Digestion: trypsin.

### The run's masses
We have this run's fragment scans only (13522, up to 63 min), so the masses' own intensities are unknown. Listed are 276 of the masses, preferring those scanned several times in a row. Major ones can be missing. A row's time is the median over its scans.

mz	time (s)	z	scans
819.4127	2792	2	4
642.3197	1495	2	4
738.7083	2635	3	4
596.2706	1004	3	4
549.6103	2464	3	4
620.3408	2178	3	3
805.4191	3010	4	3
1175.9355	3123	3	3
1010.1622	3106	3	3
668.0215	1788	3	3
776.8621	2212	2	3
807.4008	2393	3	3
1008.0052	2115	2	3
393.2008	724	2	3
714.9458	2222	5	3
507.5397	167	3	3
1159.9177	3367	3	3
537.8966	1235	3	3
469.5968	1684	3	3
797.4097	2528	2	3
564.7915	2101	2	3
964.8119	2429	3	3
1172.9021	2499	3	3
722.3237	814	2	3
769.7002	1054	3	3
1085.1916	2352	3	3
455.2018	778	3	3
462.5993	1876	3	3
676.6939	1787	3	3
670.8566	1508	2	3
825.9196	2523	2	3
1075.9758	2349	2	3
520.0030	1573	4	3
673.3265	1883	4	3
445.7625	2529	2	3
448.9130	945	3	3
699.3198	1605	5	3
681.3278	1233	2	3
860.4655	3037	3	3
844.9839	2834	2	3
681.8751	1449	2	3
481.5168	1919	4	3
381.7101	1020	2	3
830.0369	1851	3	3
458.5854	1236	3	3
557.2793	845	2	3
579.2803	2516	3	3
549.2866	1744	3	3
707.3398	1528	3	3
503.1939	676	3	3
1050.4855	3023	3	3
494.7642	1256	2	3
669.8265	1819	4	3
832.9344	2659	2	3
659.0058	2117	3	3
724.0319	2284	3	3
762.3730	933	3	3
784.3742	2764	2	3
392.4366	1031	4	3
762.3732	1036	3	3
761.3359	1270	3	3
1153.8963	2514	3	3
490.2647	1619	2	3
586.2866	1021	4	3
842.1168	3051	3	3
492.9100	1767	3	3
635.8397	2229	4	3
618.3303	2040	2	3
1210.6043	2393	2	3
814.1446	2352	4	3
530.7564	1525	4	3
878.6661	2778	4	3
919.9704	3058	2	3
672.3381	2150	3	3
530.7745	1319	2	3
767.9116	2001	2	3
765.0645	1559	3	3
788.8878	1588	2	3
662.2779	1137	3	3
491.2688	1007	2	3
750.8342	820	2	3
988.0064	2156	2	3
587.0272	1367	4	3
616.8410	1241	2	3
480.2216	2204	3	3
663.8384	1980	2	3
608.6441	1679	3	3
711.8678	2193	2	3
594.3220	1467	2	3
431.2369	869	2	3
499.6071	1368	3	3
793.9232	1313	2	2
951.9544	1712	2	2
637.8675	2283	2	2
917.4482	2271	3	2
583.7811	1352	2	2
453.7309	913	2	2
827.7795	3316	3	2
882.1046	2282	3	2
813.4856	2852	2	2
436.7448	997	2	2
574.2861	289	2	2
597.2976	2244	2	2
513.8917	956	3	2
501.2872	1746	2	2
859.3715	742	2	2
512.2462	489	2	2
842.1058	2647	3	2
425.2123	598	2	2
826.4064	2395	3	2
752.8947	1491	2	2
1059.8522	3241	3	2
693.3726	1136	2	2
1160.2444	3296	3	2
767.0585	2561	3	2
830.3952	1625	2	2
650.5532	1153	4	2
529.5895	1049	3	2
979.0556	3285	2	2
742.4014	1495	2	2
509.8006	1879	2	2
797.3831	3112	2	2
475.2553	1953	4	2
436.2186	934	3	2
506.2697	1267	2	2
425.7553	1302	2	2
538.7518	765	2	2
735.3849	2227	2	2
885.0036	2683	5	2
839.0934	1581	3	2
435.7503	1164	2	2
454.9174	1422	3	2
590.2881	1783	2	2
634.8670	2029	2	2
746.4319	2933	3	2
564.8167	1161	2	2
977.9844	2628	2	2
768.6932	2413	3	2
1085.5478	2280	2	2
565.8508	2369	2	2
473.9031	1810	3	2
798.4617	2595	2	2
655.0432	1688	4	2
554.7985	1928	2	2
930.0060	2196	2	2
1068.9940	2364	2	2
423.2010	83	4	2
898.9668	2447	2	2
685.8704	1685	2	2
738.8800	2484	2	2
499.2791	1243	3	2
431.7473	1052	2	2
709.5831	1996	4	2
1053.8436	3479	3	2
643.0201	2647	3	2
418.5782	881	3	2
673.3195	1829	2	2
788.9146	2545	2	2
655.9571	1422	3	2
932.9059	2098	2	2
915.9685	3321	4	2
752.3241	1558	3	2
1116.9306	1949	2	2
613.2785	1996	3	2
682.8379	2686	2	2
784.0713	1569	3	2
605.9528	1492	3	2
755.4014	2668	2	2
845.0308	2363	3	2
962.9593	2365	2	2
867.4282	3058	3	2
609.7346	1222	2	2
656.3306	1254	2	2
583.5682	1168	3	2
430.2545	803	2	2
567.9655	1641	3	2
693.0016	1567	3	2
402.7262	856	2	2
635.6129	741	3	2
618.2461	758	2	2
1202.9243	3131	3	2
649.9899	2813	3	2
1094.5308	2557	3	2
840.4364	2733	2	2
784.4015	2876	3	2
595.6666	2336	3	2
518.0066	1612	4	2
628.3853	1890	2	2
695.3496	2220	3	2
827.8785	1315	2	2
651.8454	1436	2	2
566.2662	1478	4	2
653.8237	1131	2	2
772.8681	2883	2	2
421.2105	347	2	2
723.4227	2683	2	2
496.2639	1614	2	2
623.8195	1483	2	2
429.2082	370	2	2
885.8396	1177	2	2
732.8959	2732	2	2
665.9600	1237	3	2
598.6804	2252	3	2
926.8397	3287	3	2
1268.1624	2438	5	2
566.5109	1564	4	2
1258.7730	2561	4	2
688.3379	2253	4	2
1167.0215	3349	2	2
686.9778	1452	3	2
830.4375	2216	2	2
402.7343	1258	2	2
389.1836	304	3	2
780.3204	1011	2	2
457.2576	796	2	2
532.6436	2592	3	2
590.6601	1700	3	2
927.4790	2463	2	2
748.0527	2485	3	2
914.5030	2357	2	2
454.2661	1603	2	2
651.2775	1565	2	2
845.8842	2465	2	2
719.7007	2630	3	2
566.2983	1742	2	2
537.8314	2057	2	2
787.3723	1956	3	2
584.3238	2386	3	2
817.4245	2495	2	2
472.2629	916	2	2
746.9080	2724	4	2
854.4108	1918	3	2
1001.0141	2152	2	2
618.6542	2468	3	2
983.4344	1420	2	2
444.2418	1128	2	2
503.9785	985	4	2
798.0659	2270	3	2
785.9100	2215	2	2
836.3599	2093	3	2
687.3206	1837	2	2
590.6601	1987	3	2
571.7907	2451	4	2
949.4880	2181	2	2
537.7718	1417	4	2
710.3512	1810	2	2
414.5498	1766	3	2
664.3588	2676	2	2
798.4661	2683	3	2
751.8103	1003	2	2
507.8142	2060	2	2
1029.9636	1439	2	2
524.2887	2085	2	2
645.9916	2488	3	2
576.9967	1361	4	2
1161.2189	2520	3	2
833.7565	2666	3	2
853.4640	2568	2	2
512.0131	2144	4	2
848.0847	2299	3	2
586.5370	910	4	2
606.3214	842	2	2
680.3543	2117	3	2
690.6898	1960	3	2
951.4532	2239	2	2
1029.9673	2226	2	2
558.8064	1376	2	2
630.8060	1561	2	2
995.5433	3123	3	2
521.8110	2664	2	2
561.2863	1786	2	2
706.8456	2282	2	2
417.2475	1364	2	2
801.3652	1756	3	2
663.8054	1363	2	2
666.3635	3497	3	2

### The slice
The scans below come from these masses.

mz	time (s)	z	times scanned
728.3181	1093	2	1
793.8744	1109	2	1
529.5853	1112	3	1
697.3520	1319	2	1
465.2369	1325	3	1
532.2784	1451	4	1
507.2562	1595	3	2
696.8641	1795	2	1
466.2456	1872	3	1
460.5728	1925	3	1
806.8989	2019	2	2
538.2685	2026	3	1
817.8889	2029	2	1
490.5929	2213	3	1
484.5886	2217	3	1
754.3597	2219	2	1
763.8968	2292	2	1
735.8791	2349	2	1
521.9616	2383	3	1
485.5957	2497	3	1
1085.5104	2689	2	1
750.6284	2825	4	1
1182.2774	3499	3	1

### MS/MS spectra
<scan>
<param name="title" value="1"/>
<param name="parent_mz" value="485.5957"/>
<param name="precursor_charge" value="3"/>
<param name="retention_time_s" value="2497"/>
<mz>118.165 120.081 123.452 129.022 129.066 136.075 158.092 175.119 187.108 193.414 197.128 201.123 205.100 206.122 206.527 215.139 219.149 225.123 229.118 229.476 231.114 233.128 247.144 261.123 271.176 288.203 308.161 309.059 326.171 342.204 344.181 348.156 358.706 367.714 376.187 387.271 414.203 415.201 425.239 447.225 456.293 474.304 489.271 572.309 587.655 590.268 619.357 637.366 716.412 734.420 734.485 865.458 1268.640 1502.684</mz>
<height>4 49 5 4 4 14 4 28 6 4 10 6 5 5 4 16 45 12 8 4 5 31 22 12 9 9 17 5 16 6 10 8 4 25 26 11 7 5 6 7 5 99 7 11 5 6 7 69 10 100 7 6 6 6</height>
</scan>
Annotation:
- 175.119: y1
- 288.203: y2
- 387.271: y3
- 474.304: y4
- 637.366: y5
- 734.420: y6
- 367.714: y6++
- 865.458: y7
- 247.144: b2
- 376.187: b3
- 489.271: b4
- 158.092: y1-NH3
- 271.176: y2-NH3
- 456.293: y4-H2O
- 619.357: y5-H2O
- 716.412: y6-H2O
- 358.706: y6-H2O++
- 572.309: b5-H2O
- 219.149: a2
- 187.108: int(SV)
- 197.128: int(LT-H2O)
- 201.123: int(VE-CO)
- 215.139: int(LT)
- 229.118: int(VE)
- 233.128: int(PY-CO)
- 261.123: int(PY)
- 326.171: int(ELT-H2O)
- 342.204: int(VEL)
- 344.181: int(ELT)
- 348.156: int(PYS)
- 447.225: int(PYSV)
- 120.081: immonium F
- 136.075: immonium Y
What it could be:
* FVELTMPYSVIR (confidence 0.99)

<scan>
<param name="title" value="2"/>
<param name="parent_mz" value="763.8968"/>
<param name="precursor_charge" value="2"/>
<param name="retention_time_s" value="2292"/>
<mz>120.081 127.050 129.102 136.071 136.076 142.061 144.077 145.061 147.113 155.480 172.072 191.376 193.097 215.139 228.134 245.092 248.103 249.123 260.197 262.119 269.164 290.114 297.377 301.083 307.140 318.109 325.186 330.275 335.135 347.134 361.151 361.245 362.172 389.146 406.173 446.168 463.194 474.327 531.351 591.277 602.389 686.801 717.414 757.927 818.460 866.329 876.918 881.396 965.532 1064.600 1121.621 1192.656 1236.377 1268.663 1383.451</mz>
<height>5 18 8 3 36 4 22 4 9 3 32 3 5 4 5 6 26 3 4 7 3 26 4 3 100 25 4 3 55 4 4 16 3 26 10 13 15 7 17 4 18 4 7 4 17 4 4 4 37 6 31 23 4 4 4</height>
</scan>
Annotation:
- 147.113: y1
- 260.197: y2
- 361.245: y3
- 474.327: y4
- 531.351: y5
- 602.389: y6
- 717.414: y7
- 818.460: y8
- 965.532: y9
- 1064.600: y10
- 1121.621: y11
- 1192.656: y12
- 172.072: b1
- 335.135: b2
- 406.173: b3
- 463.194: b4
- 129.102: y1-H2O
- 318.109: b2-NH3
- 389.146: b3-NH3
- 446.168: b4-NH3
- 144.077: a1
- 307.140: a2
- 215.139: int(LT)
- 228.134: int(AGV)
- 249.123: int(FT)
- 120.081: immonium F
- 136.076: immonium Y
What it could be:
* [Carbamidomethyl]-NYAGVFTDAGLTLK (confidence 0.55)

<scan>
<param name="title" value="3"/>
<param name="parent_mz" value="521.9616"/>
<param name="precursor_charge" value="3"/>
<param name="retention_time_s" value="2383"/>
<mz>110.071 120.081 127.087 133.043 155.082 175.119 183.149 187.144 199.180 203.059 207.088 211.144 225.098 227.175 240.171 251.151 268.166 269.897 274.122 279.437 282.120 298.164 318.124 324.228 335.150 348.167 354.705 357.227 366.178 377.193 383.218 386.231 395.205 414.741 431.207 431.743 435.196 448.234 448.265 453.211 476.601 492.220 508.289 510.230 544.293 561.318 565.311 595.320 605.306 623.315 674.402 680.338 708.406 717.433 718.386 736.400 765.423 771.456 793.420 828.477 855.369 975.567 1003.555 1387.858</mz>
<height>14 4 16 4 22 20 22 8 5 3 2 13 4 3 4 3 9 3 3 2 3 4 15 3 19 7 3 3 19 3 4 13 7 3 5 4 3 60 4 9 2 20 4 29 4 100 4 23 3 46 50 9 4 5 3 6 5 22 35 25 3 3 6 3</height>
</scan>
Annotation:
- 175.119: y1
- 335.150: y2
- 448.234: y3
- 561.318: y4
- 674.402: y5
- 771.456: y6
- 386.231: y6++
- 828.477: y7
- 414.741: y7++
- 366.178: b3
- 453.211: b4
- 510.230: b5
- 623.315: b6
- 736.400: b7
- 793.420: b8
- 1003.555: b10
- 318.124: y2-NH3
- 431.207: y3-NH3
- 544.293: y4-NH3
- 348.167: b3-H2O
- 435.196: b4-H2O
- 492.220: b5-H2O
- 605.306: b6-H2O
- 718.386: b7-H2O
- 595.320: a6
- 708.406: a7
- 765.423: a8
- 975.567: a10
- 127.087: int(GP-CO)
- 155.082: int(GP)
- 183.149: int(PL-CO)
- 199.180: int(LI-CO)
- 207.088: int(HS-H2O)
- 211.144: int(PL)
- 225.098: int(HS)
- 227.175: int(LI)
- 251.151: int(IH)
- 268.166: int(IGP)
- 274.122: int(IC[Carbamidomethyl])
- 282.120: int(HSG)
- 324.228: int(PLL)
- 395.205: int(IHSG)
- 110.071: immonium H
- 133.043: immonium C(cam)
What it could be:
* DIHSGLIGPLLIC[Carbamidomethyl]R (confidence 0.99)

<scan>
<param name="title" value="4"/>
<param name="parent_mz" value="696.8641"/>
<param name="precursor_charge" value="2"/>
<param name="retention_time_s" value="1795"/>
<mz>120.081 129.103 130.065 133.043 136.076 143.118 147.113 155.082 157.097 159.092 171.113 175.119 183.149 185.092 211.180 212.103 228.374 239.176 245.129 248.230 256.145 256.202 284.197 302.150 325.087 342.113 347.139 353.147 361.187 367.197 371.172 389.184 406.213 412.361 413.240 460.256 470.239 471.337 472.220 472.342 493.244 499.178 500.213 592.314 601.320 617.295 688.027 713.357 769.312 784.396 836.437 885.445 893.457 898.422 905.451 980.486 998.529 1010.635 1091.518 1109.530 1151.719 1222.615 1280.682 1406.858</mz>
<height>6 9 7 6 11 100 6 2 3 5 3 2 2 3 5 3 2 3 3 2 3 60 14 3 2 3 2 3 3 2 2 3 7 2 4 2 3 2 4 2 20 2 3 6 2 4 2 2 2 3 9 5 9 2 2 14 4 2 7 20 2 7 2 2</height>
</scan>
Annotation:
- 147.113: y1
- 406.213: y3
- 493.244: y4
- 592.314: y5
- 836.437: y7
- 893.457: y8
- 980.486: y9
- 1109.530: y10
- 1222.615: y11
- 171.113: b1
- 284.197: b2
- 413.240: b3
- 129.103: y1-H2O
- 389.184: y3-NH3
- 361.187: y6-H2O++
- 1091.518: y10-H2O
- 143.118: a1
- 256.202: a2
- 155.082: int(GP)
- 245.129: int(PF)
- 302.150: int(GPF)
- 347.139: int(VSC[Carbamidomethyl])
- 120.081: immonium F
- 133.043: immonium C(cam)
What it could be:
* [Carbamidomethyl]-ILESGPFVSC[Carbamidomethyl]VK (confidence 0.85)

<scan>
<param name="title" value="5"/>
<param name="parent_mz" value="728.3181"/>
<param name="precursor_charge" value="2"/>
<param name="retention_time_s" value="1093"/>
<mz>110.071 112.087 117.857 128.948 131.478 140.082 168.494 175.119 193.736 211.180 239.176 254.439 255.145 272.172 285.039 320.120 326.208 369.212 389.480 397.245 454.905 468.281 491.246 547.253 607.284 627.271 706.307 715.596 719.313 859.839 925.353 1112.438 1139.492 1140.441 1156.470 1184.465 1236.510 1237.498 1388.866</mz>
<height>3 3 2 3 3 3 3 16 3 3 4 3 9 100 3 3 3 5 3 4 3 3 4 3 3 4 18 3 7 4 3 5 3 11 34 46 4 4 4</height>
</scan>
Annotation: none
What it could be: unidentified

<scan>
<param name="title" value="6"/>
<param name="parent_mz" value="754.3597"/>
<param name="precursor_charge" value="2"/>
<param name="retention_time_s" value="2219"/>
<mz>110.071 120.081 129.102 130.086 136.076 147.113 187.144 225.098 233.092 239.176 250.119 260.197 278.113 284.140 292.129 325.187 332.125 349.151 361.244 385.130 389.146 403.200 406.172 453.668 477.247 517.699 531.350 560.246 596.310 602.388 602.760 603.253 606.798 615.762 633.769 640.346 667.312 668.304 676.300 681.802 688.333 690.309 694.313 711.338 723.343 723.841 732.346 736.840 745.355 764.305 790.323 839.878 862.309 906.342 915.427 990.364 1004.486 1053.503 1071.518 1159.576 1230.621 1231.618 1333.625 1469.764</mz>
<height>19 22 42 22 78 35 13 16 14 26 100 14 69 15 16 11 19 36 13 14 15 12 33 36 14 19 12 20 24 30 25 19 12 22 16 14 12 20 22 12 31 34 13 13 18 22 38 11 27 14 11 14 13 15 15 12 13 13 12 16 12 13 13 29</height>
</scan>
Annotation:
- 147.113: y1
- 260.197: y2
- 361.244: y3
- 531.350: y5
- 602.388: y6
- 1159.576: y11
- 278.113: b2
- 349.151: b3
- 406.172: b4
- 129.102: y1-H2O
- 130.086: y1-NH3
- 606.798: y12-H2O++
- 688.333: y13-H2O++
- 332.125: b3-NH3
- 389.146: b4-NH3
- 250.119: a2
- 745.355: precursor-H2O++
- 292.129: int(YAG)
- 120.081: immonium F
- 136.076: immonium Y
What it could be:
* NYAGVFTDAGLTLK plus a calcium ion in place of two protons (+37.947 Da), site not determined (confidence 0.90)

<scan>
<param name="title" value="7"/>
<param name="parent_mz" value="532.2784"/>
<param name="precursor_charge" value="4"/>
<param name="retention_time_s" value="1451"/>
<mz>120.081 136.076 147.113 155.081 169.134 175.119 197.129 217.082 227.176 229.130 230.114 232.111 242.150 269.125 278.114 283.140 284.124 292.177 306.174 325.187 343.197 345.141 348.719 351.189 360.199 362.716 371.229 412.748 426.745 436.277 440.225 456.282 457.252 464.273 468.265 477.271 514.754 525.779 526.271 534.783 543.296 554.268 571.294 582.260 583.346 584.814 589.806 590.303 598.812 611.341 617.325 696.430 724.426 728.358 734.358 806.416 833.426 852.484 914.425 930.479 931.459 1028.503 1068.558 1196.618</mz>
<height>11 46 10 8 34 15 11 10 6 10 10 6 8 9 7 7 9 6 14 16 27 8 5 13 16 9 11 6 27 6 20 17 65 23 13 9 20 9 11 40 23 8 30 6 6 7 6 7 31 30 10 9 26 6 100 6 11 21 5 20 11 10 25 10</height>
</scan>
Annotation:
- 175.119: y1
- 360.199: y3
- 457.252: y4
- 229.130: y4++
- 571.294: y5
- 734.358: y6
- 833.426: y7
- 930.479: y8
- 351.189: b3
- 464.273: b4
- 611.341: b5
- 306.174: b5++
- 724.426: b6
- 362.716: b6++
- 852.484: b7
- 426.745: b7++
- 477.271: b8++
- 1068.558: b9
- 534.783: b9++
- 1196.618: b10
- 598.812: b10++
- 440.225: y4-NH3
- 554.268: y5-NH3
- 468.265: b8-H2O++
- 525.779: b9-H2O++
- 526.271: b9-NH3++
- 589.806: b10-H2O++
- 590.303: b10-NH3++
- 436.277: a4
- 583.346: a5
- 696.430: a6
- 155.081: int(PG)
- 169.134: int(PV-CO)
- 197.129: int(PV)
- 217.082: int(TD)
- 230.114: int(QT)
- 242.150: int(LQ)
- 269.125: int(NPG)
- 278.114: int(YN)
- 283.140: int(PGQ)
- 325.187: int(QPV)
- 343.197: int(LQT)
- 345.141: int(QTD)
- 120.081: immonium F
- 136.076: immonium Y
What it could be:
* RGHLFLQTDQPVYNPGQR (confidence 0.99)

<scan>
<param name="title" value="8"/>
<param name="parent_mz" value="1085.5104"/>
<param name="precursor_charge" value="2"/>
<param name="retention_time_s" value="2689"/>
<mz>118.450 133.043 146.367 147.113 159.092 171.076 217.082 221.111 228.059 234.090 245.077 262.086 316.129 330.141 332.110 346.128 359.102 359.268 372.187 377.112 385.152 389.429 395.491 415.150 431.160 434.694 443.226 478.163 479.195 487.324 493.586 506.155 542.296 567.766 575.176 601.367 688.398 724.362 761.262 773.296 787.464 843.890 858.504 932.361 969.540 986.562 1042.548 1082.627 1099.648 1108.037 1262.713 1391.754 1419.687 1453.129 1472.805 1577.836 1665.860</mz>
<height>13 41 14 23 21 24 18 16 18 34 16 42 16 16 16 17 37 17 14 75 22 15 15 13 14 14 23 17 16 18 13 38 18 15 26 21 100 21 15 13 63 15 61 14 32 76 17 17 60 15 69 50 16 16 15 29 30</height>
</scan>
Annotation:
- 147.113: y1
- 359.268: y3
- 487.324: y4
- 601.367: y5
- 688.398: y6
- 787.464: y7
- 858.504: y8
- 986.562: y9
- 1099.648: y10
- 1262.713: y11
- 1391.754: y12
- 1577.836: y13
- 262.086: b2
- 377.112: b3
- 506.155: b4
- 969.540: y9-NH3
- 1082.627: y10-NH3
- 359.102: b3-H2O
- 575.176: b5-H2O
- 761.262: b6-H2O
- 133.043: a1
- 234.090: a2
- 478.163: a4
- 217.082: int(TD)
- 245.077: int(DE)
- 316.129: int(WE)
- 330.141: int(SNQ)
- 332.110: int(DES)
- 372.187: int(AVSN)
- 443.226: int(SNQL)
- 479.195: int(WEY)
- 159.092: immonium W
What it could be:
* C[Carbamidomethyl]TDESWEYLQAVSNQLVK (confidence 0.99)

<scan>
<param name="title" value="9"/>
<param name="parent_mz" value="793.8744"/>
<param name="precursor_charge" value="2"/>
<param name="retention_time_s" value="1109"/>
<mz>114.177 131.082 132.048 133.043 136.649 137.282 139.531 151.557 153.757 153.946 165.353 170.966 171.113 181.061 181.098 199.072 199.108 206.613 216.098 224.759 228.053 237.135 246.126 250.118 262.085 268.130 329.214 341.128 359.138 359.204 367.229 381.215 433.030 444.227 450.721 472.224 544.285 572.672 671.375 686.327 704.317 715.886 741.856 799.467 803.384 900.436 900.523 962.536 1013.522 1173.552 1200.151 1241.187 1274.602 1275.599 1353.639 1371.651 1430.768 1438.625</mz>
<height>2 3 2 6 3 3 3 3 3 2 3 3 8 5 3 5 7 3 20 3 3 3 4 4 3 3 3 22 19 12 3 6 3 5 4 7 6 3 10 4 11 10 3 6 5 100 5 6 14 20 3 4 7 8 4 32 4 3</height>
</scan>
Annotation:
- 359.204: y3
- 544.285: y5
- 704.317: y6
- 803.384: y7
- 900.436: y8
- 450.721: y8++
- 1013.522: y9
- 1173.552: y10
- 1274.602: y11
- 1371.651: y12
- 686.327: y12++
- 216.098: b2
- 1353.639: y12-H2O
- 199.072: b2-NH3
- 171.113: int(PT-CO)
- 181.098: int(PT-H2O)
- 199.108: int(PT)
- 262.085: int(TC[Carbamidomethyl])
- 341.128: int(PTC[Carbamidomethyl]-H2O)
- 359.138: int(PTC[Carbamidomethyl])
- 472.224: int(PTC[Carbamidomethyl]L)
- 133.043: immonium C(cam)
- 1275.599: y11 isotope
What it could be:
* SQPTC[Carbamidomethyl]LPVC[Carbamidomethyl]GQPSR (confidence 0.99)

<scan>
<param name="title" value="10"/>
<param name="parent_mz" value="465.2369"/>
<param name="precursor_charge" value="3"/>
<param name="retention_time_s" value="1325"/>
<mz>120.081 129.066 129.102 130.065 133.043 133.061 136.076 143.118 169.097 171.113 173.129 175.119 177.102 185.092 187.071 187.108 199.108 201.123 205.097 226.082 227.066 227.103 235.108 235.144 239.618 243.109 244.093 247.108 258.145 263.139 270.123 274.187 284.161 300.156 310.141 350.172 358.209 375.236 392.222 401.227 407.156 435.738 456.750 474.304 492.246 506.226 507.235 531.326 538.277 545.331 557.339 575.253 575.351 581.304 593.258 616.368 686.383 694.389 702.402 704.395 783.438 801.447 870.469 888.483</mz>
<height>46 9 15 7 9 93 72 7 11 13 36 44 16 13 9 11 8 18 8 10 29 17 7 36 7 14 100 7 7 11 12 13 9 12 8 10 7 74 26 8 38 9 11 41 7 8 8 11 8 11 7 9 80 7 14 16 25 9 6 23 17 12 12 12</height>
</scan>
Annotation:
- 175.119: y1
- 274.187: y2
- 375.236: y3
- 474.304: y4
- 575.351: y5
- 704.395: y6
- 801.447: y7
- 401.227: y7++
- 888.483: y8
- 244.093: b2
- 407.156: b3
- 506.226: b4
- 593.258: b5
- 358.209: y3-NH3
- 557.339: y5-H2O
- 686.383: y6-H2O
- 783.438: y7-H2O
- 392.222: y7-H2O++
- 870.469: y8-H2O
- 435.738: y8-H2O++
- 226.082: b2-H2O
- 227.066: b2-NH3
- 575.253: b5-H2O
- 169.097: int(VS-H2O)
- 173.129: int(TV-CO)
- 185.092: int(SP)
- 187.108: int(VS)
- 199.108: int(PE-CO)
- 201.123: int(TV)
- 227.103: int(PE)
- 235.144: int(YV-CO)
- 263.139: int(YV)
- 284.161: int(VSP)
- 350.172: int(YVS)
- 136.076: immonium Y
What it could be:
* DQYVSPETVTVR (confidence 0.99)

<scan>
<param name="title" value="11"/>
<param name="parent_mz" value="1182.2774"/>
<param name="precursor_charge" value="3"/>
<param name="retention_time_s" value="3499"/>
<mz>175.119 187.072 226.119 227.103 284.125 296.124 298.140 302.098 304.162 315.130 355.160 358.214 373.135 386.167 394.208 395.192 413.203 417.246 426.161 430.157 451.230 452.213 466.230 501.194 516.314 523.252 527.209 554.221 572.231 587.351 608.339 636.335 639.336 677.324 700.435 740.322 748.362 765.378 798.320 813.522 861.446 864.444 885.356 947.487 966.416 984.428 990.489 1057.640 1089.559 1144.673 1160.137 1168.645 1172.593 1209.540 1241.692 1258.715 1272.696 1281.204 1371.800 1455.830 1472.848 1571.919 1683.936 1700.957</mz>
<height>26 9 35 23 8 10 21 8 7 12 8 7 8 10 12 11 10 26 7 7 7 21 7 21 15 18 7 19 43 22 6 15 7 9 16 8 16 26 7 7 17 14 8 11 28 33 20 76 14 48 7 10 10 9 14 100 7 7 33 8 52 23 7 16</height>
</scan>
Annotation:
- 175.119: y1
- 304.162: y2
- 417.246: y3
- 516.314: y4
- 587.351: y5
- 700.435: y6
- 813.522: y7
- 1057.640: y9
- 1144.673: y10
- 1258.715: y11
- 1371.800: y12
- 1472.848: y13
- 1571.919: y14
- 1700.957: y15
- 1168.645: y22++
- 1281.204: y24++
- 187.072: b2
- 373.135: b4
- 501.194: b5
- 572.231: b6
- 798.320: b8
- 885.356: b9
- 984.428: b10
- 1209.540: b12
- 1241.692: y11-NH3
- 1455.830: y13-NH3
- 1683.936: y15-NH3
- 1160.137: y22-NH3++
- 1272.696: y24-NH3++
- 554.221: b6-H2O
- 966.416: b10-H2O
- 226.119: int(PQ)
- 227.103: int(PE)
- 284.125: int(GPE)
- 298.140: int(APE)
- 302.098: int(DGE)
- 315.130: int(GEQ)
- 355.160: int(AGPE)
- 358.214: int(PFL)
- 386.167: int(GEQA)
- 394.208: int(PQPA)
- 413.203: int(PESV)
- 430.157: int(DGEQ)
- 451.230: int(PQPAG)
- 452.213: int(PAGPE)
- 523.252: int(PAGPEA)
- 639.336: int(PEALEV)
What it could be:
* ADGEQAPESVPQPAGPEALEVTLNSPFLLAVLER (confidence 0.99)

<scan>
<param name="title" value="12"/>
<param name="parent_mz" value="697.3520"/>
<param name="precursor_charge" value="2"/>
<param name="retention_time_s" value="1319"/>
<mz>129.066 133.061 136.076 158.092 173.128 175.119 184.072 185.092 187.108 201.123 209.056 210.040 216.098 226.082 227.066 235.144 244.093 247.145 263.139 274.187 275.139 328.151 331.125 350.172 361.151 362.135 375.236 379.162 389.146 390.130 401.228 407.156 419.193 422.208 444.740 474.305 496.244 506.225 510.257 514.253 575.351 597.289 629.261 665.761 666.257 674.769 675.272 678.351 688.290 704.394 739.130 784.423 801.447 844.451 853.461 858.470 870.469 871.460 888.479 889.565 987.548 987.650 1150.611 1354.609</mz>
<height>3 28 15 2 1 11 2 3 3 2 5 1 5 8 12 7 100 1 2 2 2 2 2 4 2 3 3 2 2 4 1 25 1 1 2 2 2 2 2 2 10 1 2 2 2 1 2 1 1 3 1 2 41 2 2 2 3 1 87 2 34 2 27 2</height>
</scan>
Same neutral mass as scan 10, at another charge and at about the same time. The peaks in common include that scan's y2, y3, y4, y5, y6, y7, y7++ and y8.
Annotation:
- 175.119: y1
- 274.187: y2
- 375.236: y3
- 474.305: y4
- 575.351: y5
- 704.394: y6
- 801.447: y7
- 401.228: y7++
- 888.479: y8
- 444.740: y8++
- 987.548: y9
- 1150.611: y10
- 244.093: b2
- 407.156: b3
- 506.225: b4
- 158.092: y1-NH3
- 784.423: y7-NH3
- 870.469: y8-H2O
- 871.460: y8-NH3
- 226.082: b2-H2O
- 227.066: b2-NH3
- 389.146: b3-H2O
- 390.130: b3-NH3
- 216.098: a2
- 379.162: a3
- 173.128: int(TV-CO)
- 185.092: int(SP)
- 187.108: int(VS)
- 201.123: int(TV)
- 235.144: int(YV-CO)
- 263.139: int(YV)
- 328.151: int(PET)
- 350.172: int(YVS)
- 136.076: immonium Y
What it could be:
* DQYVSPETVTVR (confidence 0.99)

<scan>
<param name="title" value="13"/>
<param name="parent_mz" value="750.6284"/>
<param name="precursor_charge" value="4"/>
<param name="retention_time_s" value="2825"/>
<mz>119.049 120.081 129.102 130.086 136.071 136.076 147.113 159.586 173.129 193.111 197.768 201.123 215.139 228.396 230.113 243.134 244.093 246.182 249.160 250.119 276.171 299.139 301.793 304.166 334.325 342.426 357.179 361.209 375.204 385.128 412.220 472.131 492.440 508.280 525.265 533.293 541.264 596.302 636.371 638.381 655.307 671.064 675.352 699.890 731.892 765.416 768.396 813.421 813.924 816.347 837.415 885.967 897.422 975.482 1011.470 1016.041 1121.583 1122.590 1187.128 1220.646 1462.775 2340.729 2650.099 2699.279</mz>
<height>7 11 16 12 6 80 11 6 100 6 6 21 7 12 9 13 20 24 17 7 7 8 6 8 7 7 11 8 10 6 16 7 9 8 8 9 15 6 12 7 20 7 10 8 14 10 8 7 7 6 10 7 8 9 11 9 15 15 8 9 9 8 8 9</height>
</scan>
Annotation:
- 147.113: y1
- 246.182: y2
- 361.209: y3
- 508.280: y4
- 636.371: y5
- 765.416: y6
- 1121.583: y9
- 1220.646: y10
- 675.352: y11++
- 1462.775: y12
- 731.892: y12++
- 813.421: y13++
- 201.123: b2
- 129.102: y1-H2O
- 130.086: y1-NH3
- 837.415: b8-H2O
- 173.129: a2
- 215.139: int(LE-CO)
- 243.134: int(LE)
- 244.093: int(NE)
- 276.171: int(KF)
- 357.179: int(ENL)
- 412.220: int(PTVN)
- 541.264: int(PTVNE)
- 655.307: int(PTVNEN)
- 120.081: immonium F
- 136.076: immonium Y
- 813.924: y13++ isotope
- 1122.590: y9 isotope
What it could be:
* SIPTVNENLENYYLEVNELEKFDVK (confidence 0.99)

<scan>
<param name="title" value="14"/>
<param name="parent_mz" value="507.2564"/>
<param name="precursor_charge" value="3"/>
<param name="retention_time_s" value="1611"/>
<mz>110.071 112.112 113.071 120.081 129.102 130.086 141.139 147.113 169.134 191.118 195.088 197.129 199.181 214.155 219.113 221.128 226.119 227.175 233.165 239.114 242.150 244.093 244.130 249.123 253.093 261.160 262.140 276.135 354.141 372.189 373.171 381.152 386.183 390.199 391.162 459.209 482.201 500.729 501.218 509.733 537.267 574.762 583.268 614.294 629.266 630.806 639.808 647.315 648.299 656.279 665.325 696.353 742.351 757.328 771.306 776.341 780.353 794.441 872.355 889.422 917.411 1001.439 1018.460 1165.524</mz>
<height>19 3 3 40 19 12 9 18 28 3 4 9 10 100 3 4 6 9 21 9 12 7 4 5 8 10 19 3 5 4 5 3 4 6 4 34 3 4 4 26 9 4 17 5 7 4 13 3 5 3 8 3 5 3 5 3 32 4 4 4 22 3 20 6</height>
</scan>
Annotation:
- 147.113: y1
- 244.130: y2
- 917.411: y9
- 459.209: y9++
- 1165.524: y11
- 583.268: y11++
- 639.808: y12++
- 696.353: y13++
- 242.150: b3
- 129.102: y1-H2O
- 130.086: y1-NH3
- 226.119: y2-H2O
- 574.762: y11-NH3++
- 630.806: y12-H2O++
- 214.155: a3
- 199.181: int(IL-CO)
- 221.128: int(TF-CO)
- 227.175: int(IL)
- 249.123: int(TF)
- 120.081: immonium F
What it could be:
* AGILTFC[Carbamidomethyl]VGASQAN[Ammonia-loss]K (confidence 0.20)
* AGILTFC[Carbamidomethyl]VGASQ[Ammonia-loss]ANK (confidence 0.15)
The doubt is over which residue is modified.

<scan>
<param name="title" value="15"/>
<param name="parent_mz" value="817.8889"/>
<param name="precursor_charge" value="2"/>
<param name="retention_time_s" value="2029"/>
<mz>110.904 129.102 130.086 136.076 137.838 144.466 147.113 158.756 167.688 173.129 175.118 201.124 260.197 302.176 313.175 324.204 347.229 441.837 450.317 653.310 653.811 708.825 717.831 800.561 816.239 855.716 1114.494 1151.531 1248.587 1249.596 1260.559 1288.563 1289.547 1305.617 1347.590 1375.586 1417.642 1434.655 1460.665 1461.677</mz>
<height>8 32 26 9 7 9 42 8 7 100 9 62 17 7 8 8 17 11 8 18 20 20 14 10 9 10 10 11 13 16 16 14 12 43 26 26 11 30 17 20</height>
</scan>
Annotation: none
What it could be: none found

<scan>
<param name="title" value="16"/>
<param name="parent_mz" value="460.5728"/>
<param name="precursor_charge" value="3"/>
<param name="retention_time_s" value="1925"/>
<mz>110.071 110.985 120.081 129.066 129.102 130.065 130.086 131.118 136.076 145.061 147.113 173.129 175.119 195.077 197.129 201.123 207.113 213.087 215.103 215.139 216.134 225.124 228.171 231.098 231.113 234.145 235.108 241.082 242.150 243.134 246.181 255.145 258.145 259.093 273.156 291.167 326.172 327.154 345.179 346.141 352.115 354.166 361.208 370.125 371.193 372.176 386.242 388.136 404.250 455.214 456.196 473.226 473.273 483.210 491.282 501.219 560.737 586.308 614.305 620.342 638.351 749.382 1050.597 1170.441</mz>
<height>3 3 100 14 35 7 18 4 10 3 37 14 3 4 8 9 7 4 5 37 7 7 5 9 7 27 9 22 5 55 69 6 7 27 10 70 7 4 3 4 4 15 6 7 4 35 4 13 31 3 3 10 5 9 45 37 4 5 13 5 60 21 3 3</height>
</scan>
Annotation:
- 147.113: y1
- 234.145: y2
- 291.167: y3
- 404.250: y4
- 491.282: y5
- 638.351: y6
- 243.134: b2
- 372.176: b3
- 501.219: b4
- 614.305: b5
- 129.102: y1-H2O
- 130.086: y1-NH3
- 216.134: y2-H2O
- 273.156: y3-H2O
- 386.242: y4-H2O
- 473.273: y5-H2O
- 620.342: y6-H2O
- 749.382: y7-NH3
- 225.124: b2-H2O
- 354.166: b3-H2O
- 483.210: b4-H2O
- 215.139: a2
- 473.226: a4
- 586.308: a5
- 145.061: int(GS)
- 173.129: int(SL-CO)
- 201.123: int(SL)
- 207.113: int(FS-CO)
- 231.098: int(EE-CO)
- 235.108: int(FS)
- 241.082: int(EE-H2O)
- 242.150: int(LQ)
- 258.145: int(SLG)
- 259.093: int(EE)
- 345.179: int(SLGS)
- 370.125: int(EEE-H2O)
- 371.193: int(ELQ)
- 388.136: int(EEE)
- 120.081: immonium F
What it could be:
* LEEELQFSLGSK (confidence 0.99)

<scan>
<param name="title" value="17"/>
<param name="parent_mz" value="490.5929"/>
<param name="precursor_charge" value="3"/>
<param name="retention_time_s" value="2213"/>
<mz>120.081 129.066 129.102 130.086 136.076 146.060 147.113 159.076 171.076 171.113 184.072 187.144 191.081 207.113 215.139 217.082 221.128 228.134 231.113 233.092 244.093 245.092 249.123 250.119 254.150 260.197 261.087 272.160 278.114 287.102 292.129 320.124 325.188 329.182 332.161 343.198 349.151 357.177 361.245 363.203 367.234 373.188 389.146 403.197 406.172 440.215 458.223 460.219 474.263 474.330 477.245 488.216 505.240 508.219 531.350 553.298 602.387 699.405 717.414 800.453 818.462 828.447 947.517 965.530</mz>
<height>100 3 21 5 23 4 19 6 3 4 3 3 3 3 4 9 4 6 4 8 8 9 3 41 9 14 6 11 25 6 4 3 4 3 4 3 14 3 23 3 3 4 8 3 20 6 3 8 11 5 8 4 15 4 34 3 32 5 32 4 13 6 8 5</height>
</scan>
Against scan 6, this peptide measures about 37.95 Da lighter. The peaks in common include scan 6's b2, b3, b4, y1, y2, y3, y5 and y6.
Annotation:
- 147.113: y1
- 260.197: y2
- 361.245: y3
- 474.330: y4
- 531.350: y5
- 602.387: y6
- 717.414: y7
- 818.462: y8
- 965.530: y9
- 278.114: b2
- 349.151: b3
- 406.172: b4
- 505.240: b5
- 129.102: y1-H2O
- 130.086: y1-NH3
- 699.405: y7-H2O
- 800.453: y8-H2O
- 947.517: y9-H2O
- 474.263: y9-H2O++
- 261.087: b2-NH3
- 389.146: b4-NH3
- 488.216: b5-NH3
- 250.119: a2
- 477.245: a5
- 129.066: int(AG)
- 171.113: int(GL)
- 187.144: int(LT-CO)
- 215.139: int(LT)
- 217.082: int(TD)
- 221.128: int(FT-CO)
- 228.134: int(AGV)
- 231.113: int(FT-H2O)
- 244.093: int(DAG)
- 249.123: int(FT)
- 254.150: int(GLT-H2O)
- 272.160: int(GLT)
- 292.129: int(YAG)
- 343.198: int(AGLT)
- 357.177: int(DAGL)
- 120.081: immonium F
- 136.076: immonium Y
What it could be:
* NYAGVFTDAGLTLK (confidence 0.99)

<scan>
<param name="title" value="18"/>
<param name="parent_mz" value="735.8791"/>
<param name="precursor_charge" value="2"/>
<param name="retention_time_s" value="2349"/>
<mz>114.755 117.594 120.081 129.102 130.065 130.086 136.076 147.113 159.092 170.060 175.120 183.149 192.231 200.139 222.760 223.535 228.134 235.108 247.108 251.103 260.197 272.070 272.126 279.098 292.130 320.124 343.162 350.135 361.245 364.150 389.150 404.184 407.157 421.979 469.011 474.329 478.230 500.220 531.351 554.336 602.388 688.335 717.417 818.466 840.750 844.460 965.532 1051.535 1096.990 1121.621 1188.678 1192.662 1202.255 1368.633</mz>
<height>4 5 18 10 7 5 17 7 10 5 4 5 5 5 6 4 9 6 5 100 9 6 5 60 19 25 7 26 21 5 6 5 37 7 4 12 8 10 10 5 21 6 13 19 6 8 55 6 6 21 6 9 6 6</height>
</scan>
Compared with scan 17, this peptide measures about 0.99 Da heavier. Shared peaks include that scan's y2, y3, y4, y5, y6, y7, y8 and y9. Moved by the same mass: that scan's b2 to 279.098, b3 to 350.135, b4 to 407.157.
Annotation:
- 147.113: y1
- 260.197: y2
- 361.245: y3
- 474.329: y4
- 531.351: y5
- 602.388: y6
- 717.417: y7
- 818.466: y8
- 965.532: y9
- 1121.621: y11
- 1192.662: y12
- 279.098: b2
- 350.135: b3
- 407.157: b4
- 129.102: y1-H2O
- 130.086: y1-NH3
- 389.150: b4-H2O
- 251.103: a2
- 228.134: int(AGV)
- 235.108: int(YA)
- 292.130: int(YAG)
- 364.150: int(FTD)
- 120.081: immonium F
- 136.076: immonium Y
What it could be:
* N[Deamidated]YAGVFTDAGLTLK (confidence 0.98)

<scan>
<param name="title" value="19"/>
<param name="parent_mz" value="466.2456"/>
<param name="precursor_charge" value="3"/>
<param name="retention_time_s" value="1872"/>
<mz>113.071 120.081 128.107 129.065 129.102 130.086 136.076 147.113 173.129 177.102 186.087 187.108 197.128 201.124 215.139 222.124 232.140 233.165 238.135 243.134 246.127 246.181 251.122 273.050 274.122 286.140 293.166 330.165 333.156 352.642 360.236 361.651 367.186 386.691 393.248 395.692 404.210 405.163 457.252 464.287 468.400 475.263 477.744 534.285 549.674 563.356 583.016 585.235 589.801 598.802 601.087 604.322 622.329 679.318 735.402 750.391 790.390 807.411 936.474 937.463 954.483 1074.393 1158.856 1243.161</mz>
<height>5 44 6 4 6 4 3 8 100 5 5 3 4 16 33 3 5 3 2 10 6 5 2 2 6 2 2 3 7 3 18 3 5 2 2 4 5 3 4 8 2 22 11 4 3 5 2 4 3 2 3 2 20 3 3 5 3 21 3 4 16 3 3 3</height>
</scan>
Annotation:
- 147.113: y1
- 360.236: y3
- 475.263: y4
- 238.135: y4++
- 622.329: y5
- 750.391: y6
- 807.411: y7
- 404.210: y7++
- 954.483: y8
- 477.744: y8++
- 534.285: y9++
- 598.802: y10++
- 201.124: b2
- 330.165: b3
- 129.102: y1-H2O
- 130.086: y1-NH3
- 457.252: y4-H2O
- 367.186: y6-NH3++
- 790.390: y7-NH3
- 395.692: y7-NH3++
- 589.801: y10-H2O++
- 173.129: a2
- 186.087: int(GQ)
- 215.139: int(IE-CO)
- 243.134: int(IE)
- 333.156: int(FGQ)
- 120.081: immonium F
What it could be:
* SIEIFGQFN[Deamidated]GRK (confidence 0.99)

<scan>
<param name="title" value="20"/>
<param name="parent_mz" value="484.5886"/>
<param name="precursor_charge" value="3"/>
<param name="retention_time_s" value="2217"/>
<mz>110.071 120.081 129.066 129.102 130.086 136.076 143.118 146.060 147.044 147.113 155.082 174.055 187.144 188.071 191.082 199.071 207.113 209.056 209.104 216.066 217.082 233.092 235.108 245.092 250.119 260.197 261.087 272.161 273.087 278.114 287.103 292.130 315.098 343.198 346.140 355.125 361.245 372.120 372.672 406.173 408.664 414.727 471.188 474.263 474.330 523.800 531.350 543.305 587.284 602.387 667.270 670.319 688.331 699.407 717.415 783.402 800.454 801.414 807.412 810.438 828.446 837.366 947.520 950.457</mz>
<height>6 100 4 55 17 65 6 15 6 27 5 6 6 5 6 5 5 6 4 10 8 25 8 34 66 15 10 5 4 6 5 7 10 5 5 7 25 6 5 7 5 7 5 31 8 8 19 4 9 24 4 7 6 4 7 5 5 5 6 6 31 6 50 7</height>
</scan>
Relative to scan 17, this peptide measures about 18.01 Da lighter. Recurring here: scan 17's b4, y1, y2, y3, y4, y5, y6 and y7. Shifted by that mass: scan 17's y8 to 800.454, y9 to 947.520.
Annotation:
- 147.113: y1
- 260.197: y2
- 361.245: y3
- 474.330: y4
- 531.350: y5
- 602.387: y6
- 717.415: y7
- 800.454: y8
- 947.520: y9
- 474.263: y9++
- 523.800: y10++
- 278.114: b2
- 406.173: b4
- 129.102: y1-H2O
- 130.086: y1-NH3
- 699.407: y7-H2O
- 543.305: y11-H2O++
- 261.087: b2-NH3
- 250.119: a2
- 129.066: int(AG)
- 199.071: int(T[Dehydrated]D)
- 207.113: int(YA-CO)
- 235.108: int(YA)
- 272.161: int(GLT)
- 292.130: int(YAG)
- 343.198: int(AGLT)
- 346.140: int(FT[Dehydrated]D)
- 120.081: immonium F
- 136.076: immonium Y
What it could be:
* NYAGVFT[Dehydrated]DAGLTLK (confidence 0.80)
* NYAGVFTD[Dehydrated]AGLTLK (confidence 0.05)
The doubt is over which residue is modified.

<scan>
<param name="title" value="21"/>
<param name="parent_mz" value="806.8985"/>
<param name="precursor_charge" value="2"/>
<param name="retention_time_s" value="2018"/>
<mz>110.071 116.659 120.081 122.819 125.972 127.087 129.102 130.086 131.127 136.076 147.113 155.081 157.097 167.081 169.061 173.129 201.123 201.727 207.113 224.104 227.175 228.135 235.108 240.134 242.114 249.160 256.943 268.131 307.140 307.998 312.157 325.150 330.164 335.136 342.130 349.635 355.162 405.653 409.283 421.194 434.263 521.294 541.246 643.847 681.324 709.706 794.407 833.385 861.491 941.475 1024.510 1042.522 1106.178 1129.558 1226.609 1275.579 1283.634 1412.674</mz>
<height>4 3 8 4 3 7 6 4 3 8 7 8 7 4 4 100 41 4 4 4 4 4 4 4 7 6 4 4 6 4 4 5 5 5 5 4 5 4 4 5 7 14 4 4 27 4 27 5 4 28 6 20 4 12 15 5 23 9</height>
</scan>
Annotation:
- 147.113: y1
- 434.263: y4
- 521.294: y5
- 681.324: y6
- 794.407: y7
- 941.475: y8
- 1042.522: y9
- 1129.558: y10
- 1226.609: y11
- 1283.634: y12
- 1412.674: y13
- 201.123: b2
- 330.164: b3
- 129.102: y1-H2O
- 130.086: y1-NH3
- 1024.510: y9-H2O
- 312.157: b3-H2O
- 173.129: a2
- 127.087: int(GP-CO)
- 155.081: int(GP)
- 224.104: int(GPS-H2O)
- 242.114: int(GPS)
- 421.194: int(FLC[Carbamidomethyl])
- 120.081: immonium F
What it could be:
* SLEGPSTFLC[Carbamidomethyl]SSSLK (confidence 0.99)

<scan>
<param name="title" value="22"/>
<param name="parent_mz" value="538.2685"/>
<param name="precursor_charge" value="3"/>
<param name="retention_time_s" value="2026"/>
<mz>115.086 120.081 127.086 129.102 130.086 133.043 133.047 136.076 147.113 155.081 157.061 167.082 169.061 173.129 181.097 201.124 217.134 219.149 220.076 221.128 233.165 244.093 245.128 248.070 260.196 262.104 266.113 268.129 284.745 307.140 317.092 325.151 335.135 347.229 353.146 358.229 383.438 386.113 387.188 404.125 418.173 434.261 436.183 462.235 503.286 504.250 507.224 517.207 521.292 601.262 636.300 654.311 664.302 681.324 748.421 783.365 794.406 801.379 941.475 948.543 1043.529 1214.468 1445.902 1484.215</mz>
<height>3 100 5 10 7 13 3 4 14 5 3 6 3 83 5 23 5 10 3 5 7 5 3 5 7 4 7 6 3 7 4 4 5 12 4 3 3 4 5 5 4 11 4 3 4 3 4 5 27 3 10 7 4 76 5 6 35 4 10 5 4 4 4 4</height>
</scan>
The same neutral mass as scan 21, at another charge and at about the same time. The peaks in common include that scan's b2, y1, y4, y5, y6, y7 and y8.
Annotation:
- 147.113: y1
- 260.196: y2
- 347.229: y3
- 434.261: y4
- 521.292: y5
- 681.324: y6
- 794.406: y7
- 941.475: y8
- 201.124: b2
- 387.188: b4
- 129.102: y1-H2O
- 130.086: y1-NH3
- 503.286: y5-H2O
- 664.302: y6-NH3
- 462.235: y8-H2O++
- 654.311: b7-H2O
- 801.379: b8-H2O
- 173.129: a2
- 127.086: int(GP-CO)
- 155.081: int(GP)
- 220.076: int(C[Carbamidomethyl]S-CO)
- 244.093: int(SSS-H2O)
- 248.070: int(C[Carbamidomethyl]S)
- 262.104: int(SSS)
- 120.081: immonium F
- 133.043: immonium C(cam)
What it could be:
* SLEGPSTFLC[Carbamidomethyl]SSSLK (confidence 0.99)

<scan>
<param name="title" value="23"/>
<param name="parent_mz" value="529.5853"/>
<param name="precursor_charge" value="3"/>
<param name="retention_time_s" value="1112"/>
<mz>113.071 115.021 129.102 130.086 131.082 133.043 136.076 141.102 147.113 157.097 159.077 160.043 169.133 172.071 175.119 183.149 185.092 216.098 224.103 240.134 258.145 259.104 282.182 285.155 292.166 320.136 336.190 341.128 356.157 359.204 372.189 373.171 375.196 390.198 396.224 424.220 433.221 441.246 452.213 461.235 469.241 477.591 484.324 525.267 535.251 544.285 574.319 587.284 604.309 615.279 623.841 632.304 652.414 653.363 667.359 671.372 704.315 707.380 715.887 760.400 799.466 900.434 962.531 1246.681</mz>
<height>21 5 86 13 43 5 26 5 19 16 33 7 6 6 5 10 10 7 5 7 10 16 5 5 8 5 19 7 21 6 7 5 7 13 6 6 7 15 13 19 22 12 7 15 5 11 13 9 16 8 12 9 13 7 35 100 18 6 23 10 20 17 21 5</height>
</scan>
The same neutral mass as scan 9, at another charge and at about the same time. The peaks in common include scan 9's b2, y3, y5, y6 and y8.
Annotation:
- 175.119: y1
- 359.204: y3
- 544.285: y5
- 704.315: y6
- 900.434: y8
- 587.284: y10++
- 216.098: b2
- 285.155: a3
- 133.043: immonium C(cam)
What it could be:
* SQPTC[Carbamidomethyl]LPVC[Carbamidomethyl]GQPSR (confidence 0.90)

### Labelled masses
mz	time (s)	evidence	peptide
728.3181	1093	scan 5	unassigned
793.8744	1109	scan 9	SQPTC[Carbamidomethyl]LPVC[Carbamidomethyl]GQPSR
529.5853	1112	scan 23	SQPTC[Carbamidomethyl]LPVC[Carbamidomethyl]GQPSR
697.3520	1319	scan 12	DQYVSPETVTVR
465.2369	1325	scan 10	DQYVSPETVTVR
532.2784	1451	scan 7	RGHLFLQTDQPVYNPGQR
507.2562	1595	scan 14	AGILTFC[Carbamidomethyl]VGASQAN[Ammonia-loss]K (only a guess)
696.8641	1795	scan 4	[Carbamidomethyl]-ILESGPFVSC[Carbamidomethyl]VK
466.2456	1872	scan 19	SIEIFGQFN[Deamidated]GRK
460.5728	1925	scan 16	LEEELQFSLGSK
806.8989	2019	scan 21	SLEGPSTFLC[Carbamidomethyl]SSSLK
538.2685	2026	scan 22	SLEGPSTFLC[Carbamidomethyl]SSSLK
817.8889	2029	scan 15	unassigned
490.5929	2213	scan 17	NYAGVFTDAGLTLK
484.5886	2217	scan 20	NYAGVFT[Dehydrated]DAGLTLK (site uncertain)
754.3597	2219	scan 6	NYAGVFTDAGLTLK and a calcium ion in place of two protons (+37.947 Da), position not fixed by the fragments
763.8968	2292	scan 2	[Carbamidomethyl]-NYAGVFTDAGLTLK (uncertain)
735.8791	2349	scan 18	N[Deamidated]YAGVFTDAGLTLK
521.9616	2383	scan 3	DIHSGLIGPLLIC[Carbamidomethyl]R
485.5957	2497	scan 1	FVELTMPYSVIR
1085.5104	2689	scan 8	C[Carbamidomethyl]TDESWEYLQAVSNQLVK
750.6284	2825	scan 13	SIPTVNENLENYYLEVNELEKFDVK
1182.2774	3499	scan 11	ADGEQAPESVPQPAGPEALEVTLNSPFLLAVLER